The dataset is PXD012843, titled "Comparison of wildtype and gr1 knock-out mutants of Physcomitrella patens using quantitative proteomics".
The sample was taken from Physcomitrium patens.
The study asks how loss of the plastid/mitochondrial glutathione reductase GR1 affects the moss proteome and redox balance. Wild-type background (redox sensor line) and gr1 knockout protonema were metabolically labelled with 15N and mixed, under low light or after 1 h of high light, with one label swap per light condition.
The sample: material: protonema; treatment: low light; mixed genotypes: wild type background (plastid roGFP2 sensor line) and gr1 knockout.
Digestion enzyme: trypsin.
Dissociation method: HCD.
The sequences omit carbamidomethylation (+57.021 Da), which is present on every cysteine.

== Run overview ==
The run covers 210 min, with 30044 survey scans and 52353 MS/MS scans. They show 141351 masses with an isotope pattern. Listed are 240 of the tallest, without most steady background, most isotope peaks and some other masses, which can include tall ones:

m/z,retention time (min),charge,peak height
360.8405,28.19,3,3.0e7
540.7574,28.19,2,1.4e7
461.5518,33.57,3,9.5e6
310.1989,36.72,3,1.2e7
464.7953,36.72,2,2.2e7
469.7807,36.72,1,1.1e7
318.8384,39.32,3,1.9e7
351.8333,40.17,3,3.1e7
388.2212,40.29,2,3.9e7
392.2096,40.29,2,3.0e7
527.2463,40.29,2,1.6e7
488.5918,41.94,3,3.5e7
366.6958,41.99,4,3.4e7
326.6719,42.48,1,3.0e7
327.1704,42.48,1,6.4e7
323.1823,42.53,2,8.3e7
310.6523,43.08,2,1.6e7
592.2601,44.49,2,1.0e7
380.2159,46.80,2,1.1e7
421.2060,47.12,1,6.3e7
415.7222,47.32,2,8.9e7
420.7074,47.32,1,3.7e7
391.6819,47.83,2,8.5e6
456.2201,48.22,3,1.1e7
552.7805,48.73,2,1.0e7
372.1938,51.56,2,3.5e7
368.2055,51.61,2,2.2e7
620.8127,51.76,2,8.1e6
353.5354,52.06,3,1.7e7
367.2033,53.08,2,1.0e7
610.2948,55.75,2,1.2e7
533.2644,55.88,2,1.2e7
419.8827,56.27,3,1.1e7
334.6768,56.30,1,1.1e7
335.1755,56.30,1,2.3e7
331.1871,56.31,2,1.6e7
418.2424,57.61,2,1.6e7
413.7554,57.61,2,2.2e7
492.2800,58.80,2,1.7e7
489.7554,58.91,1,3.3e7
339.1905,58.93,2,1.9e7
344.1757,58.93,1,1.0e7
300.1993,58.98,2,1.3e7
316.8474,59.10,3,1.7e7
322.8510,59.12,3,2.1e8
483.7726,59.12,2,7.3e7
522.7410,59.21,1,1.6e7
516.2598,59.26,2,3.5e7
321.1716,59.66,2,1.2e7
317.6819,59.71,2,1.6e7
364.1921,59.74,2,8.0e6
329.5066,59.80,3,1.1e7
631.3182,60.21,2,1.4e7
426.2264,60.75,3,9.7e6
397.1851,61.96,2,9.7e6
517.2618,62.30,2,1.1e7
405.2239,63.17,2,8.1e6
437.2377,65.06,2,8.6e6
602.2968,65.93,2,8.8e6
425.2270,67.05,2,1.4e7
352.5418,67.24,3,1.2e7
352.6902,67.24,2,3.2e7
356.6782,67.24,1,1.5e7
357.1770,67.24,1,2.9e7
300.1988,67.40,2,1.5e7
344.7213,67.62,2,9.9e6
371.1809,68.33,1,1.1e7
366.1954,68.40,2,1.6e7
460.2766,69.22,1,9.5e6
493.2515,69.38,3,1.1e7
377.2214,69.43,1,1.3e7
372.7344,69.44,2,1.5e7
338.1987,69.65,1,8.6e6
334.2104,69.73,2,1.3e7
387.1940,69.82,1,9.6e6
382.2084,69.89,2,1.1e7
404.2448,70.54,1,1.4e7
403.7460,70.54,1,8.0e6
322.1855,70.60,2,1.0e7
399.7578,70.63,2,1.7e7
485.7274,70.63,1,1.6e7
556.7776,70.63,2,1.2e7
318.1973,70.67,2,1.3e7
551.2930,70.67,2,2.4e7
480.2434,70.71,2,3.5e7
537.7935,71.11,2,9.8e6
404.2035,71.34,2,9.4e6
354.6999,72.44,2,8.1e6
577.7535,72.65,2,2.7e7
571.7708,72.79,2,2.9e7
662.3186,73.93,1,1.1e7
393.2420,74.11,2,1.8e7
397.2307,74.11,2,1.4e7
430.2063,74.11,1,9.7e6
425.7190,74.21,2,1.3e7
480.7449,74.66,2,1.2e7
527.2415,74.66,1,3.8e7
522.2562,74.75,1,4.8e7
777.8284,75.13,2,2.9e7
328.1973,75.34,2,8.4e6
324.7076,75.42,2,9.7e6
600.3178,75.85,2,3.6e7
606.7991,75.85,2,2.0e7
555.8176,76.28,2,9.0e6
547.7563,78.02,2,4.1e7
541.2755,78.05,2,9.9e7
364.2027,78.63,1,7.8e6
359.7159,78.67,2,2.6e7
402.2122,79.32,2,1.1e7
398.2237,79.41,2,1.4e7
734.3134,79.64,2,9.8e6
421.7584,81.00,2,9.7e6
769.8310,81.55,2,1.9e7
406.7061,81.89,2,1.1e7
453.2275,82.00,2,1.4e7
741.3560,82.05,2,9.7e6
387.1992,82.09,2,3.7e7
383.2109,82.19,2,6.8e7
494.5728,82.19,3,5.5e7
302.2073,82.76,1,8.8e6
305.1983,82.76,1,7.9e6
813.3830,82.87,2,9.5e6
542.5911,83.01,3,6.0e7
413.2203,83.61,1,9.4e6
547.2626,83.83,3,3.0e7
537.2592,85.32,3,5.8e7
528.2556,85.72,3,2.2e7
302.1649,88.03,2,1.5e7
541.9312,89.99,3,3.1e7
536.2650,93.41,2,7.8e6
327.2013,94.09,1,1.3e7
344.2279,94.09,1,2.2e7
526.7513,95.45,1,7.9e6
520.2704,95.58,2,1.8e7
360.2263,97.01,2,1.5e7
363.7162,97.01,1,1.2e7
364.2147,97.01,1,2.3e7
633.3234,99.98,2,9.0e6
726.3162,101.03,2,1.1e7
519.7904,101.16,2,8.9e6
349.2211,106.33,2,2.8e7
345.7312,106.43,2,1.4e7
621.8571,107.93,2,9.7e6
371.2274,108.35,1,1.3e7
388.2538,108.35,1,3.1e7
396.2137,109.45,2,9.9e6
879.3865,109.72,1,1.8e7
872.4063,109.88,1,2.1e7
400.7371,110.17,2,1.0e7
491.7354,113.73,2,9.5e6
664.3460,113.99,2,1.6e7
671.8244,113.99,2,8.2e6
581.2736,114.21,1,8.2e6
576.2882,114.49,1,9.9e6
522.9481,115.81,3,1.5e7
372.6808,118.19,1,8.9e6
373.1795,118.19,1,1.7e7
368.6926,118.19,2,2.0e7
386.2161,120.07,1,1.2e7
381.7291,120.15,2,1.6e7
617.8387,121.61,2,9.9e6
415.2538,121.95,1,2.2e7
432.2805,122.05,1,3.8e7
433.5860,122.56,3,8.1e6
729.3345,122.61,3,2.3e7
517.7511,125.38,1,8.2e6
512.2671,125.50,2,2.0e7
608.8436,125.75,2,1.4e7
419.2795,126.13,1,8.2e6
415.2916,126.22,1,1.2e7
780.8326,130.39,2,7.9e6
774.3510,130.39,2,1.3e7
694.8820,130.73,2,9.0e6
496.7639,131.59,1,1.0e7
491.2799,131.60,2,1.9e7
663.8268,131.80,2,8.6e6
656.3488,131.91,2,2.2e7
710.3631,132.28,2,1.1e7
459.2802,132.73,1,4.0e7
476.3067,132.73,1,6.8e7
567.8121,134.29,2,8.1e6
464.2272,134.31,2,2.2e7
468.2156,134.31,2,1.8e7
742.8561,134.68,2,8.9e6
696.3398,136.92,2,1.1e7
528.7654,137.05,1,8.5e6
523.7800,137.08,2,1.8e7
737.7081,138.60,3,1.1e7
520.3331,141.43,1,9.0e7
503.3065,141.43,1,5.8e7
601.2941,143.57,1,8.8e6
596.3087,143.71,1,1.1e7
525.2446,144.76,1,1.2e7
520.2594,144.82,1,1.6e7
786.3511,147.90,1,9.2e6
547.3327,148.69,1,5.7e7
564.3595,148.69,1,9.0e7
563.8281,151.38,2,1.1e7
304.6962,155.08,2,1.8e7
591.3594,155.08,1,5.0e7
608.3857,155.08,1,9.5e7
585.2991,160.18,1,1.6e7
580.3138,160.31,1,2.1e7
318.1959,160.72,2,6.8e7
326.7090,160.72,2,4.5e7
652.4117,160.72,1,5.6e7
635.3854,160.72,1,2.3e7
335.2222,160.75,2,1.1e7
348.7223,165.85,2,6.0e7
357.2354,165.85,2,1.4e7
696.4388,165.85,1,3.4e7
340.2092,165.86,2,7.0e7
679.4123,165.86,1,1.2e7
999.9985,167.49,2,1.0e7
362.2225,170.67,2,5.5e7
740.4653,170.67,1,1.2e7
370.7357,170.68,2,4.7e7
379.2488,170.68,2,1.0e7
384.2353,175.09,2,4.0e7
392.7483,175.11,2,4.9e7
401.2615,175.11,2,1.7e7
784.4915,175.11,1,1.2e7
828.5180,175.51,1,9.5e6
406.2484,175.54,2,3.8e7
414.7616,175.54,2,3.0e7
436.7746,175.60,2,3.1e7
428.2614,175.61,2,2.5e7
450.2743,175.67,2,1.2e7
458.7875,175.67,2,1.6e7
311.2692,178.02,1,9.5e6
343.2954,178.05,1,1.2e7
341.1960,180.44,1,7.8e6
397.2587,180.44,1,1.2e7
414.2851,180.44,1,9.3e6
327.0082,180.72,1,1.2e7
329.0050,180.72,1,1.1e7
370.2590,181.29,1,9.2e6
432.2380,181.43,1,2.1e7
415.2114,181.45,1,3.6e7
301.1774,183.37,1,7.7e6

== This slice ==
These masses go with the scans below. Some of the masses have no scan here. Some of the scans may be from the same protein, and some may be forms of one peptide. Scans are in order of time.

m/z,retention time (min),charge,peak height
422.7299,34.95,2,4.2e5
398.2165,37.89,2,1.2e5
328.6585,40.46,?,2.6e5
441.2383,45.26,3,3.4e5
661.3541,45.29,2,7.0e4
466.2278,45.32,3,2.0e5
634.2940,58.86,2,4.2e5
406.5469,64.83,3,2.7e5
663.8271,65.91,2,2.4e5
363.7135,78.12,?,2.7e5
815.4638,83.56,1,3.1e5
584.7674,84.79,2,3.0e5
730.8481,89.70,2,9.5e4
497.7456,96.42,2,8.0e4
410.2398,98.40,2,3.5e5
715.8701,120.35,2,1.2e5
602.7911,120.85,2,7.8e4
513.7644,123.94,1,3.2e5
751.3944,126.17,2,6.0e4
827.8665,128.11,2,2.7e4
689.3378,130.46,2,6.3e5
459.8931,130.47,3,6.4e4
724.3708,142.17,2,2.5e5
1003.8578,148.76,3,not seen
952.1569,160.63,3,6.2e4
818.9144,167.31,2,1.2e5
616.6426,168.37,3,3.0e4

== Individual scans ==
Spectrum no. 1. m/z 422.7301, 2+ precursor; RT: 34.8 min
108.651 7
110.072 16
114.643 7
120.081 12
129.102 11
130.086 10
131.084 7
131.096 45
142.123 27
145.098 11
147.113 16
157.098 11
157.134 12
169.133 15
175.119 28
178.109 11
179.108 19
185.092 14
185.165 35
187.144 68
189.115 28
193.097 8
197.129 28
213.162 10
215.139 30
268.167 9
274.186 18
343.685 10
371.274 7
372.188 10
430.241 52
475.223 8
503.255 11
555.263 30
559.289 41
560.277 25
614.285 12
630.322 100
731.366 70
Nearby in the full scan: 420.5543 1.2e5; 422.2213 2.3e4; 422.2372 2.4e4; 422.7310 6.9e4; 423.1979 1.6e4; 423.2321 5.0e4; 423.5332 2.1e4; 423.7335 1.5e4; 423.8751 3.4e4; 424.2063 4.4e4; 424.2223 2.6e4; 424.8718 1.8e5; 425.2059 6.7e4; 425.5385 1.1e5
What each peak is:
175.119 y1
187.144 a2
197.129 b2-18
215.139 b2
268.167 b3-18
430.241 y4
559.289 y5
630.322 y6
731.366 y7
Rank 1: ITAEGPTR 0.99
Source protein: Plastid lipid-associated protein/fibrillin conserved domain-containing protein (LOC112287534, A0A2K1JYZ8)

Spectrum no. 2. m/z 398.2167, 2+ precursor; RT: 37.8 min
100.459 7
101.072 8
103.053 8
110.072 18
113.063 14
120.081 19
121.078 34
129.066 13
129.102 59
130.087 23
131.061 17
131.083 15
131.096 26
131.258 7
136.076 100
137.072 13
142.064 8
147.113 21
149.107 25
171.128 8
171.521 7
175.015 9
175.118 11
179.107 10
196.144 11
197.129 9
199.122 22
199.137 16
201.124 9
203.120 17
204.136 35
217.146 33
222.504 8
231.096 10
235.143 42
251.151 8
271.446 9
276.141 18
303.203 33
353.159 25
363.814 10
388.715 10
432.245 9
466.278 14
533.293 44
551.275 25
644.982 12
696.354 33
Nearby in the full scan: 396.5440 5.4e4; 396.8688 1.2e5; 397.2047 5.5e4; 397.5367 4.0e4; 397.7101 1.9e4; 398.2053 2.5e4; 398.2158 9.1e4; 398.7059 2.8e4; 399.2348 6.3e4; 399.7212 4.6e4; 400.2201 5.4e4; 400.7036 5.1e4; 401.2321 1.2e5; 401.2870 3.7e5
What each peak is:
129.102 y1-18
130.087 y1-17
136.076 imm(Y)
147.113 y1
204.136 y2
235.143 a2
303.203 y3
432.245 y4
533.293 y5
696.354 y6
Rank 1: VYTEVGK 0.99
Source protein: Aminopeptidase (LOC112296078, A9TQY2)

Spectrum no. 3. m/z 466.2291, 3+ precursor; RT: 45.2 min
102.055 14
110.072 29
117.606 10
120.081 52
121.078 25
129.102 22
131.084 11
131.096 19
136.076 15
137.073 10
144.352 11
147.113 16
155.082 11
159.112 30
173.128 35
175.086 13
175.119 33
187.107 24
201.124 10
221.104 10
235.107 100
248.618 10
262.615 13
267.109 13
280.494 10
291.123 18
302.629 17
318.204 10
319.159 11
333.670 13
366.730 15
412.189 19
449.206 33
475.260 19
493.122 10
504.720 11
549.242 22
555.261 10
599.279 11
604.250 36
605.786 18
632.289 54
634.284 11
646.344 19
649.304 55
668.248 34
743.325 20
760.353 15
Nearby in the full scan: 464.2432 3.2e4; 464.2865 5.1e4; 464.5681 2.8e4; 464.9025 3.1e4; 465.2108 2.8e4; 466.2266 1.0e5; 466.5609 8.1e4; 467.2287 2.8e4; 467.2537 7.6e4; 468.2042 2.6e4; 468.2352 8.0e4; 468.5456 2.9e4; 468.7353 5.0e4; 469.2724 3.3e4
What each peak is:
102.055 imm(E)
110.072 imm(H)
129.102 y1-18
147.113 y1
159.112 a2
187.107 b2
319.159 y3
449.206 y8(2+)
504.720 y9-18(2+)
549.242 y10(2+)
605.786 y11(2+)
632.289 y6
649.304 y12(2+)
743.325 y7-17
760.353 y7
Rank 1: VSLAEHQPSEGDK 0.99
Source protein: Rubisco LSMT substrate-binding domain-containing protein (LOC112287952, A0A2K1JZJ2)

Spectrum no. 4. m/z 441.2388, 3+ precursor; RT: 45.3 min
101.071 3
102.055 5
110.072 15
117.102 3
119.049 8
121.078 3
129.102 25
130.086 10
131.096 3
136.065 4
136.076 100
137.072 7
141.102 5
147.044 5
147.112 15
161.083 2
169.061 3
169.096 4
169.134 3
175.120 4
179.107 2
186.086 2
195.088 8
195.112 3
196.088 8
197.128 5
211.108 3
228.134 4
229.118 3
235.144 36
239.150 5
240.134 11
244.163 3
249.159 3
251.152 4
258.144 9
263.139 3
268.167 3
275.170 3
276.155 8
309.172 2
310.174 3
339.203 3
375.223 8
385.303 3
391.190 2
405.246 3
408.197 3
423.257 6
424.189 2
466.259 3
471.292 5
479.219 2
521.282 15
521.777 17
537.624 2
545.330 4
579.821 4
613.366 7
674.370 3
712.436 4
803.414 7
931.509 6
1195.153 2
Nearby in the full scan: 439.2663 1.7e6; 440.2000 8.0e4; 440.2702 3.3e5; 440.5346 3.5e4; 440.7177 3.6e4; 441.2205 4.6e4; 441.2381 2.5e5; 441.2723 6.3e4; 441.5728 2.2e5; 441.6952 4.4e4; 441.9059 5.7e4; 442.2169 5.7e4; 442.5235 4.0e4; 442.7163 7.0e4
What each peak is:
101.071 imm(Q)
102.055 imm(E)
129.102 y1-18
130.086 y1-17
136.076 imm(Y)
147.112 y1
211.108 internal VE-18
228.134 internal VQ
229.118 internal VE
235.144 a2
258.144 y2-18
263.139 b2
276.155 y2
375.223 y3
466.259 y8(2+)
521.282 y9-18(2+)
521.777 y9-17(2+)
545.330 y5
579.821 y10(2+)
674.370 y6
803.414 y7
931.509 y8
Rank 1: YVQKEEGIVEK 0.99
Source protein: Aminopeptidase (LOC112296078, A9TQY2)

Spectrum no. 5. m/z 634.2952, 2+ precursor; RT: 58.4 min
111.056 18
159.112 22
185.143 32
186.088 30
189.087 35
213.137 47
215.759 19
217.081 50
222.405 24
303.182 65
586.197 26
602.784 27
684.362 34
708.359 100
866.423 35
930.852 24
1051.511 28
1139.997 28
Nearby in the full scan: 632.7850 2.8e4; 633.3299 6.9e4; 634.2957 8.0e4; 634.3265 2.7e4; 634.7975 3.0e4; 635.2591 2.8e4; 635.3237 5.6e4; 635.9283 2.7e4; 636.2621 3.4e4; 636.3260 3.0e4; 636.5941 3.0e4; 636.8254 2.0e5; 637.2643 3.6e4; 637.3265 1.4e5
What each peak is:
189.087 a2
217.081 b2
708.359 y6
866.423 y8
1051.511 y10
Rank 1: SEGQGTPTTDFK 0.90
Source protein: NAD(P)-binding domain-containing protein (LOC112292471, A9TK47)

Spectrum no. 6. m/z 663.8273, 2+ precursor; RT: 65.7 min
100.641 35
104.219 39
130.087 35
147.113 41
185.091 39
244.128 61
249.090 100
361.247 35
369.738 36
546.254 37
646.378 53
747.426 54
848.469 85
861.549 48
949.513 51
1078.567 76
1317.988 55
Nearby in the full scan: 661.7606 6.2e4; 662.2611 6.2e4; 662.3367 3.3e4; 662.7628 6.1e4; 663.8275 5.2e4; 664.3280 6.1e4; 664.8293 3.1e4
What each peak is:
130.087 y1-17
147.113 y1
185.091 b2-64
249.090 b2
361.247 y3
646.378 y6
747.426 y7
848.469 y8
949.513 y9
1078.567 y10
Rank 1: M(+15.99)TETTTGEVTLK 0.99
Source protein: argininosuccinate synthase (LOC112286250, A0A2K1LAQ9)

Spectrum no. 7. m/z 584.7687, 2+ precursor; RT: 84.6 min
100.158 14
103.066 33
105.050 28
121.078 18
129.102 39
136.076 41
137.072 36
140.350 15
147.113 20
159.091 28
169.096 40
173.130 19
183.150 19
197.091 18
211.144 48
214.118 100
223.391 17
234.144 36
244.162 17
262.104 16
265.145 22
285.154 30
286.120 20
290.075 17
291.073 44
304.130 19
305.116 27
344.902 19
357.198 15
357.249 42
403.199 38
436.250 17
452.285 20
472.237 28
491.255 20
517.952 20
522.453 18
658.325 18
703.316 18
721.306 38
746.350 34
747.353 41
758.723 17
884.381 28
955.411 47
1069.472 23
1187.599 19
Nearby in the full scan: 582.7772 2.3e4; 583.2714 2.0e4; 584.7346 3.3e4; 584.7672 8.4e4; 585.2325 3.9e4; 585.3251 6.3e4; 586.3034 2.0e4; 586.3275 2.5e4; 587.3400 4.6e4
What each peak is:
129.102 y1-18
136.076 imm(Y)
147.113 y1
159.091 imm(W)
197.091 b2-17
214.118 b2
234.144 y2
285.154 b3
403.199 y3-17
703.316 y6-18
721.306 y6
884.381 y7
955.411 y8
1069.472 y9
Rank 1: VNAYDEGWSK 0.65; alternatively VNAYDDAWSK 0.25
Source protein: DUF1118 domain-containing protein (LOC112276765, A0A2K1IF16), if the peptide is right

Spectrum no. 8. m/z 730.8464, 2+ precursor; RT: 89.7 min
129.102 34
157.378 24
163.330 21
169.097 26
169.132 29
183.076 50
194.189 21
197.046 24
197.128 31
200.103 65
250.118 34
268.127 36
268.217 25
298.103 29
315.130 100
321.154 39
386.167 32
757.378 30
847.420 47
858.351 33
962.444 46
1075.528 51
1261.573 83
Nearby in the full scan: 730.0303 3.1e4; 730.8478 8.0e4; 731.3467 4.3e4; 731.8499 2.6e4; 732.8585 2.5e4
What each peak is:
129.102 y1-18
183.076 b2-17
200.103 b2
298.103 b3-17
315.130 b3
386.167 b4
847.420 y8
962.444 y9
1075.528 y10
Rank 1: AQDALDNAGESLEK 0.90
Source protein: Uncharacterized protein (LOC112279818, A9S7Z5)

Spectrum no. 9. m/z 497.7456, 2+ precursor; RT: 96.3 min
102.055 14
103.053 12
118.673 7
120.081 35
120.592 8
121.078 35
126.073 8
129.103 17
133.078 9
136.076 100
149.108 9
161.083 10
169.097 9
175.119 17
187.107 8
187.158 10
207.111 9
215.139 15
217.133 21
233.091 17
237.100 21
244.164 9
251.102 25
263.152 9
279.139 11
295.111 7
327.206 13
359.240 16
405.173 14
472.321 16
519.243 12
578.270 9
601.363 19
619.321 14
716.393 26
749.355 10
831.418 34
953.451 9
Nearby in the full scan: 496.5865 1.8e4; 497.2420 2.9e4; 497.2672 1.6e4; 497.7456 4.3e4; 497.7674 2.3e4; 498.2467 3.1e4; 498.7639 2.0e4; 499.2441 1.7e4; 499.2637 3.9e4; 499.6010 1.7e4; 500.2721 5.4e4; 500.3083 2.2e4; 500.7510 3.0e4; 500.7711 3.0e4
What each peak is:
102.055 imm(E)
136.076 imm(Y)
175.119 y1
251.102 a2
359.240 y3
472.321 y4
601.363 y5
716.393 y6
831.418 y7
Rank 1: YDDELALR 0.99
Source protein: Aminopeptidase (LOC112296078, A9TQY2)

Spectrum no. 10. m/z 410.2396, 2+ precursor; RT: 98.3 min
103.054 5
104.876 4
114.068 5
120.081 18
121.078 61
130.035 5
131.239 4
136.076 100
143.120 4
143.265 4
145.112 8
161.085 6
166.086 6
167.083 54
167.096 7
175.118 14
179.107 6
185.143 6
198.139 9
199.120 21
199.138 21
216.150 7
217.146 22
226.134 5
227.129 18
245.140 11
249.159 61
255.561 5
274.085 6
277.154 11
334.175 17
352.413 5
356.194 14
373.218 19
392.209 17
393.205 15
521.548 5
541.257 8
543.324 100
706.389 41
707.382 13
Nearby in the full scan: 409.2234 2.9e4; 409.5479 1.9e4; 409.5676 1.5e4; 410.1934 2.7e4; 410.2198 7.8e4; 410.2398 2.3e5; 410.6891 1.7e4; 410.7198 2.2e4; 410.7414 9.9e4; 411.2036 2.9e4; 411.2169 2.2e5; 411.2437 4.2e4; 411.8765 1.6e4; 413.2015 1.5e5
What each peak is:
136.076 imm(Y)
175.118 y1
249.159 a2
277.154 b2
334.175 b3
356.194 y3-17
373.218 y3
543.324 y5
706.389 y6
Rank 1: LYGLPTR 0.98
Source protein: argininosuccinate synthase (LOC112286250, A0A2K1LAQ9)

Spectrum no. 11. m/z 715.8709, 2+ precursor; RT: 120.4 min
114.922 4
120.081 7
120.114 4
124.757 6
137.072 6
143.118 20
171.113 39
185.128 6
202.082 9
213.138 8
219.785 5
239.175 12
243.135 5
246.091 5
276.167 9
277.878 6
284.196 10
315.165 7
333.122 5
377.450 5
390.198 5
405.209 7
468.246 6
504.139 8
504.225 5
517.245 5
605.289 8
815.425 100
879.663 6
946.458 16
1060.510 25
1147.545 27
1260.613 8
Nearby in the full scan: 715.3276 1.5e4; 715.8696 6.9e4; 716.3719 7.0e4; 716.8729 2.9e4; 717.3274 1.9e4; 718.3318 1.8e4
What each peak is:
143.118 a2
171.113 b2
185.128 internal AL
202.082 internal SN
246.091 internal NM
276.167 y2
284.196 b3
315.165 internal LSN
333.122 internal SNM
405.209 y3
468.246 b5-17
605.289 y5
815.425 y7
946.458 y8
1060.510 y9
1147.545 y10
Rank 1: VALSNMPIAEETR 0.99
Source protein: Aminopeptidase (LOC112296078, A9TQY2)

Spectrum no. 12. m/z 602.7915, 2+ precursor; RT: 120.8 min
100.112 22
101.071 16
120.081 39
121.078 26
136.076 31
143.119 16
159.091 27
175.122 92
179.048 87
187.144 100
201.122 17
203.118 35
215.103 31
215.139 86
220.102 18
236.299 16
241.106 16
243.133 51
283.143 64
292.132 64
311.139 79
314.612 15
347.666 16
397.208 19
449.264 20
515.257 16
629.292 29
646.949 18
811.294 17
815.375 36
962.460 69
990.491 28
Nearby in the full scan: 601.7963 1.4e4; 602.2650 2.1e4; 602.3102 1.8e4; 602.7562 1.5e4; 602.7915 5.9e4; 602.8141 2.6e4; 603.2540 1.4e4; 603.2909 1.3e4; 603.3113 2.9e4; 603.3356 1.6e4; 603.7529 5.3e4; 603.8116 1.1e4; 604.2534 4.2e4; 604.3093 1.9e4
What each peak is:
120.081 imm(F)
159.091 imm(W)
175.122 y1
215.139 a2
243.133 b2
515.257 y4
629.292 y5
815.375 y6
962.460 y7
Rank 1: IEFWNNPER 0.99
Source protein: PH domain-containing protein (LOC112293564, A9TAG5)

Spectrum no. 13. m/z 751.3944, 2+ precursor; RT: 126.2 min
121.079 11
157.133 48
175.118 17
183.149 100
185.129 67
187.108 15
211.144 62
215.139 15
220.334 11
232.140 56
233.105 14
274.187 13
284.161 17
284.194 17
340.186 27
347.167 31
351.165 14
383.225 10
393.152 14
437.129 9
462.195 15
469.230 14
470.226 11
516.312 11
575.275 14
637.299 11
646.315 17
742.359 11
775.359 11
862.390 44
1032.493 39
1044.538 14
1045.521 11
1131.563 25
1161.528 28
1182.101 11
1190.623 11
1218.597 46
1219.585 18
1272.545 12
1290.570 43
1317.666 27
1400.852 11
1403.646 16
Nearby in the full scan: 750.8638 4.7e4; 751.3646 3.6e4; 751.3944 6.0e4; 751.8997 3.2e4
What each peak is:
157.133 a2
175.118 y1
185.129 b2
274.187 y2
284.194 b3
516.312 y4
1044.538 y9
1131.563 y10
1218.597 y11
1317.666 y12
Rank 1: AIVSSGDDQLEIVR 0.99
Source protein: NADP-dependent oxidoreductase domain-containing protein (LOC112285841, A0A2K1K6P6)

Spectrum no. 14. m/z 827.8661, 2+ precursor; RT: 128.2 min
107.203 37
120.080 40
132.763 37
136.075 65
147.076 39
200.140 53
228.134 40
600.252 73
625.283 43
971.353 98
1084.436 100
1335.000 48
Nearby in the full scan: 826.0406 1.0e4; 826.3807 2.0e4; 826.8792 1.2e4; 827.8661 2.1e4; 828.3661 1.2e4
What each peak is:
136.075 imm(Y)
200.140 a2
228.134 b2
971.353 y8
1084.436 y9
Rank 1: NLQDVIGDCGDEYR with an M+1 precursor 0.60
Source protein: NADP-dependent oxidoreductase domain-containing protein (LOC112285841, A0A2K1K6P6), if the peptide is right

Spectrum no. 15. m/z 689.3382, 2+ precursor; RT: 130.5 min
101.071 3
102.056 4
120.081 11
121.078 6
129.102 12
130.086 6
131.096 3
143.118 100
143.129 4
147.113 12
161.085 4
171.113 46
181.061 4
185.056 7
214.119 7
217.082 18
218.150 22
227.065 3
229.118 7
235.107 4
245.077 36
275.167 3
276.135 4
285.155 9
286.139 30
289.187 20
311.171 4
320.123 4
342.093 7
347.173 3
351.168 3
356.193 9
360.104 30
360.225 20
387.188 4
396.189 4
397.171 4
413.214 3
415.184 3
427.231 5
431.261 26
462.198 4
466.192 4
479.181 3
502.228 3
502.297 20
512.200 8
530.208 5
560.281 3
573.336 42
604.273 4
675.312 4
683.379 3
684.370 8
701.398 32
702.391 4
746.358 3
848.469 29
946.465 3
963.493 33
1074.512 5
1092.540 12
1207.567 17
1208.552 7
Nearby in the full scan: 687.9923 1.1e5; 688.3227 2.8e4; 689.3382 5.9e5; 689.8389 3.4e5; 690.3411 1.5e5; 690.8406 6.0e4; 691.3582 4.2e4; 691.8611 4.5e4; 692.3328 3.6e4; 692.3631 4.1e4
What each peak is:
101.071 imm(Q)
102.056 imm(E)
120.081 imm(F)
129.102 y1-18
130.086 y1-17
143.118 a2
147.113 y1
171.113 b2
214.119 internal AAA
217.082 internal DE-28
218.150 y2
227.065 internal DE-18
229.118 internal LD
245.077 internal DE
276.135 internal FQ
285.155 internal AAAA
286.139 b3
289.187 y3
342.093 internal DED-18
347.173 internal FQA
360.104 internal DED
360.225 y4
387.188 a4
397.171 b4-18
415.184 b4
431.261 y5
462.198 internal DFQA
502.297 y6
512.200 b5-18
530.208 b5
573.336 y7
604.273 y12(2+)
684.370 y8-17
701.398 y8
848.469 y9
946.465 y10-17
963.493 y10
1074.512 y11-18
1092.540 y11
1207.567 y12
Rank 1: GLDEDFQAAAAAAK 0.99
Source protein: ACB domain-containing protein (LOC112277128, A9RG73)

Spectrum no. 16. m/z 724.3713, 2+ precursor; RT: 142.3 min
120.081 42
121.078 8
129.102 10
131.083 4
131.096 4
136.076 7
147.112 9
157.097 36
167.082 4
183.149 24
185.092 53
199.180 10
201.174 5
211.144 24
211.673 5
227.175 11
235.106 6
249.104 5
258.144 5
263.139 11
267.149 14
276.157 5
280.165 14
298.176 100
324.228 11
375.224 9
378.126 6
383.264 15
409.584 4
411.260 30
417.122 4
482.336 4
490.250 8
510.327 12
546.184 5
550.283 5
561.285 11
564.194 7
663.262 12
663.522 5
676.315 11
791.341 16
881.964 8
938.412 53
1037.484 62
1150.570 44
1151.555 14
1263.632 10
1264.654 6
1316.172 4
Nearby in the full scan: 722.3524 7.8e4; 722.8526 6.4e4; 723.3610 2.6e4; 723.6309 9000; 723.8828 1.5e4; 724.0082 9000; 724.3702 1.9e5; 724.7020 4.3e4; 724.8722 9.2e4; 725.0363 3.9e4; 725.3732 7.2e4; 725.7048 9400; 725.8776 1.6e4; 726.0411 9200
What each peak is:
120.081 imm(F)
129.102 y1-18
147.112 y1
157.097 a2
167.082 b2-18
183.149 internal PI-28
185.092 b2
199.180 internal II-28
211.144 internal PI
227.175 internal II
258.144 y2-18
276.157 y2
280.165 b3-18
298.176 b3
324.228 internal PII
375.224 y3
378.126 internal FDD
383.264 a4
411.260 b4
417.122 internal DDAD
482.336 a5
490.250 y4
510.327 b5
561.285 y5
676.315 y6
791.341 y7
938.412 y8
1037.484 y9
1150.570 y10
1263.632 y11
Rank 1: SPIIVFDDADVEK 0.99
Source protein: Aldehyde dehydrogenase domain-containing protein (LOC112282775, A0A2K1KKP5)

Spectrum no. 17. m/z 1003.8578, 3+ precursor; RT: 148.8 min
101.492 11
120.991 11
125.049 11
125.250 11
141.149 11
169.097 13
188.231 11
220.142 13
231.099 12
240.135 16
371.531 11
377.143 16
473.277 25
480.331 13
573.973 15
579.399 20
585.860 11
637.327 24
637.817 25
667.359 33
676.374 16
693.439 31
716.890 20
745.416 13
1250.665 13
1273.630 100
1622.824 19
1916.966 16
What each peak is:
169.097 internal PA
231.099 internal TE
240.135 internal PAA
480.331 b4
579.399 b5
637.327 y13(2+)
667.359 b12-18(2+)
676.374 b12(2+)
693.439 b6
716.890 b13-18(2+)
745.416 b14-18(2+)
1250.665 b11
1273.630 y13
1622.824 b15
Rank 1: RIPIVNPTTEETVGDIPAATSEDVDAAVK with an M+1 precursor 0.90
Source protein: Aldehyde dehydrogenase domain-containing protein (LOC112282775, A0A2K1KKP5)

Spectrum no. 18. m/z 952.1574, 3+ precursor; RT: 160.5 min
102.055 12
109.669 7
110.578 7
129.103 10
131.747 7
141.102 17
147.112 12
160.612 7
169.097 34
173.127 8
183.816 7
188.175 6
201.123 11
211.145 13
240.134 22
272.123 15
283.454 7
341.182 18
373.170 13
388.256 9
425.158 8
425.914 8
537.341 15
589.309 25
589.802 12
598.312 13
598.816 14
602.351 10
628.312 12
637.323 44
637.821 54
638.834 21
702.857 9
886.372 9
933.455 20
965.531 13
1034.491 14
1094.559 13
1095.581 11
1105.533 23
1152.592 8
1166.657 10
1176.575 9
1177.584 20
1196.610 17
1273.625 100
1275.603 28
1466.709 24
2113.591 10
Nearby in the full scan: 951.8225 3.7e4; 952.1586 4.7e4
What each peak is:
102.055 imm(E)
129.103 y1-18
141.102 internal PA-28
147.112 y1
169.097 internal PA
173.127 internal TV-28
201.123 internal TV
211.145 b2
240.134 internal PAA
272.123 internal VGD
341.182 internal PAAT
373.170 internal TVGD
388.256 y4
537.341 b5
602.351 y6
628.312 y13-18(2+)
637.323 y13(2+)
637.821 y13(2+) 13C
933.455 y9
965.531 b9
1034.491 y10
1094.559 b10
1105.533 y11
1176.575 y12
1177.584 y12 13C
1273.625 y13
Rank 1: IPIVNPTTEETVGDIPAATSEDVDAAVK with an M+2 precursor 0.90
Source protein: Aldehyde dehydrogenase domain-containing protein (LOC112282775, A0A2K1KKP5)

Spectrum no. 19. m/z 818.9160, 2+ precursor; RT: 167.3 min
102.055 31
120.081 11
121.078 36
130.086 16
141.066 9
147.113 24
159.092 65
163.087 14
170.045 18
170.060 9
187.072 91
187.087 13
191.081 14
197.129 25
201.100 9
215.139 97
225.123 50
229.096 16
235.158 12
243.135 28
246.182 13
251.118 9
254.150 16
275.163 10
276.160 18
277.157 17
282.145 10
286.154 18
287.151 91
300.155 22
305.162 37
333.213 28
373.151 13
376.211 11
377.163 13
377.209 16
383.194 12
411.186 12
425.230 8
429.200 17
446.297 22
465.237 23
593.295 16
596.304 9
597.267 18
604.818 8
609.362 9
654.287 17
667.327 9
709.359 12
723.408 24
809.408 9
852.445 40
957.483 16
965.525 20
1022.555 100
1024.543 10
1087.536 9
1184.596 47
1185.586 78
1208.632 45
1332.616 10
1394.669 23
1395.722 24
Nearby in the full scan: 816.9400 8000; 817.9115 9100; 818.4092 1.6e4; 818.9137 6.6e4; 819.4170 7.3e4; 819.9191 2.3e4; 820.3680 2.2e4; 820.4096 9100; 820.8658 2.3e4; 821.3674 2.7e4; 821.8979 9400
What each peak is:
102.055 a1
130.086 y1-17
147.113 y1
159.092 imm(W)
187.072 internal GE
215.139 a2
225.123 b2-18
243.135 b2
246.182 y2
277.157 internal YL
282.145 b3-18
300.155 b3
333.213 y3
373.151 internal GEW
411.186 b4-18
429.200 b4
446.297 y4
596.304 y10-17(2+)
597.267 b5-18
604.818 y10(2+)
609.362 y5
654.287 b6-18
723.408 y6
852.445 y7
965.525 y8
1022.555 y9
1208.632 y10
Rank 1: ELGEWGLENYLSVK 0.99
Source protein: Aldehyde dehydrogenase domain-containing protein (LOC112282775, A0A2K1KKP5)

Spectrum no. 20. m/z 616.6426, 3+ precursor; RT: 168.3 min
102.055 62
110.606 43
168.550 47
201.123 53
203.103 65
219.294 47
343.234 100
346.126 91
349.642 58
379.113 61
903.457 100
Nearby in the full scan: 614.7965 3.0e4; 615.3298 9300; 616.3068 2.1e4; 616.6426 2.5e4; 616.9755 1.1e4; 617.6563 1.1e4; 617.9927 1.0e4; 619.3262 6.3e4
What each peak is:
102.055 imm(E)
201.123 internal LS
203.103 a2
343.234 y3
346.126 b3
903.457 y9
Rank 1: TEDLWSVLSEESGAPVK with an M+1 precursor 0.60
Source protein: Aminopeptidase (LOC112296078, A9TQY2), if the peptide is right

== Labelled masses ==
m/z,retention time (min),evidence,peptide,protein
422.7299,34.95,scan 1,ITAEGPTR,Plastid lipid-associated protein/fibrillin conserved domain-containing protein (A0A2K1JYZ8)
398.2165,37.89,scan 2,VYTEVGK,Aminopeptidase (A9TQY2)
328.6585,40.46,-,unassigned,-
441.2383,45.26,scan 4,YVQKEEGIVEK,Aminopeptidase (A9TQY2)
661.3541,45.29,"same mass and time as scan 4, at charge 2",YVQKEEGIVEK,Aminopeptidase (A9TQY2)
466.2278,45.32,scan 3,VSLAEHQPSEGDK,Rubisco LSMT substrate-binding domain-containing protein (A0A2K1JZJ2)
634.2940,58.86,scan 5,SEGQGTPTTDFK,NAD(P)-binding domain-containing protein (A9TK47)
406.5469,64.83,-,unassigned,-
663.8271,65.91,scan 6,M(+15.99)TETTTGEVTLK,argininosuccinate synthase (A0A2K1LAQ9)
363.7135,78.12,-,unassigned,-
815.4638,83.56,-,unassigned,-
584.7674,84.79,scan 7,VNAYDEGWSK (uncertain),"DUF1118 domain-containing protein (A0A2K1IF16), if the peptide is right"
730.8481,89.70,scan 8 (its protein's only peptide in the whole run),AQDALDNAGESLEK,Uncharacterized protein (A9S7Z5) (rests on one peptide)
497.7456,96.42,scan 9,YDDELALR,Aminopeptidase (A9TQY2)
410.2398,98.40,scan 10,LYGLPTR,argininosuccinate synthase (A0A2K1LAQ9)
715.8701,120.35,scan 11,VALSNMPIAEETR,Aminopeptidase (A9TQY2)
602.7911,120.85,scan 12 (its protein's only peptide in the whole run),IEFWNNPER,PH domain-containing protein (A9TAG5) (rests on one peptide)
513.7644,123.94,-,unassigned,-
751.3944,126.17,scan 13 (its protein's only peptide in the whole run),AIVSSGDDQLEIVR,NADP-dependent oxidoreductase domain-containing protein (A0A2K1K6P6) (rests on one peptide)
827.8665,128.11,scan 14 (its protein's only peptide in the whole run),NLQDVIGDCGDEYR with an M+1 precursor (uncertain),"NADP-dependent oxidoreductase domain-containing protein (A0A2K1K6P6), if the peptide is right (rests on one peptide)"
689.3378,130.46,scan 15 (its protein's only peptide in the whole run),GLDEDFQAAAAAAK,ACB domain-containing protein (A9RG73) (rests on one peptide)
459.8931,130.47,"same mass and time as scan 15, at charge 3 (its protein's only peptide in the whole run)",GLDEDFQAAAAAAK,ACB domain-containing protein (A9RG73) (rests on one peptide)
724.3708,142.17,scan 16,SPIIVFDDADVEK,Aldehyde dehydrogenase domain-containing protein (A0A2K1KKP5)
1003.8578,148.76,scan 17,RIPIVNPTTEETVGDIPAATSEDVDAAVK with an M+1 precursor,Aldehyde dehydrogenase domain-containing protein (A0A2K1KKP5)
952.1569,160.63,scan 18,IPIVNPTTEETVGDIPAATSEDVDAAVK with an M+2 precursor,Aldehyde dehydrogenase domain-containing protein (A0A2K1KKP5)
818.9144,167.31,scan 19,ELGEWGLENYLSVK,Aldehyde dehydrogenase domain-containing protein (A0A2K1KKP5)
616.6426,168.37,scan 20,TEDLWSVLSEESGAPVK with an M+1 precursor (uncertain),"Aminopeptidase (A9TQY2), if the peptide is right"

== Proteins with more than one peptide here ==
- Scans 2, 4, 9 and 11: 4 peptides of Aminopeptidase (LOC112296078, A9TQY2). These scans cover residues 201-213, 256-262, 591-598 and 902-912 of its 918 residues. Scan 20 may belong here too.
- Scans 6 and 10: 2 peptides of argininosuccinate synthase (LOC112286250, A0A2K1LAQ9). These scans cover residues 414-425 and 468-474 of its 483 residues.
- Scans 16, 17, 18 and 19: 4 peptides of Aldehyde dehydrogenase domain-containing protein (LOC112282775, A0A2K1KKP5). These scans cover residues 80-108, 321-333 and 526-539 of its 559 residues.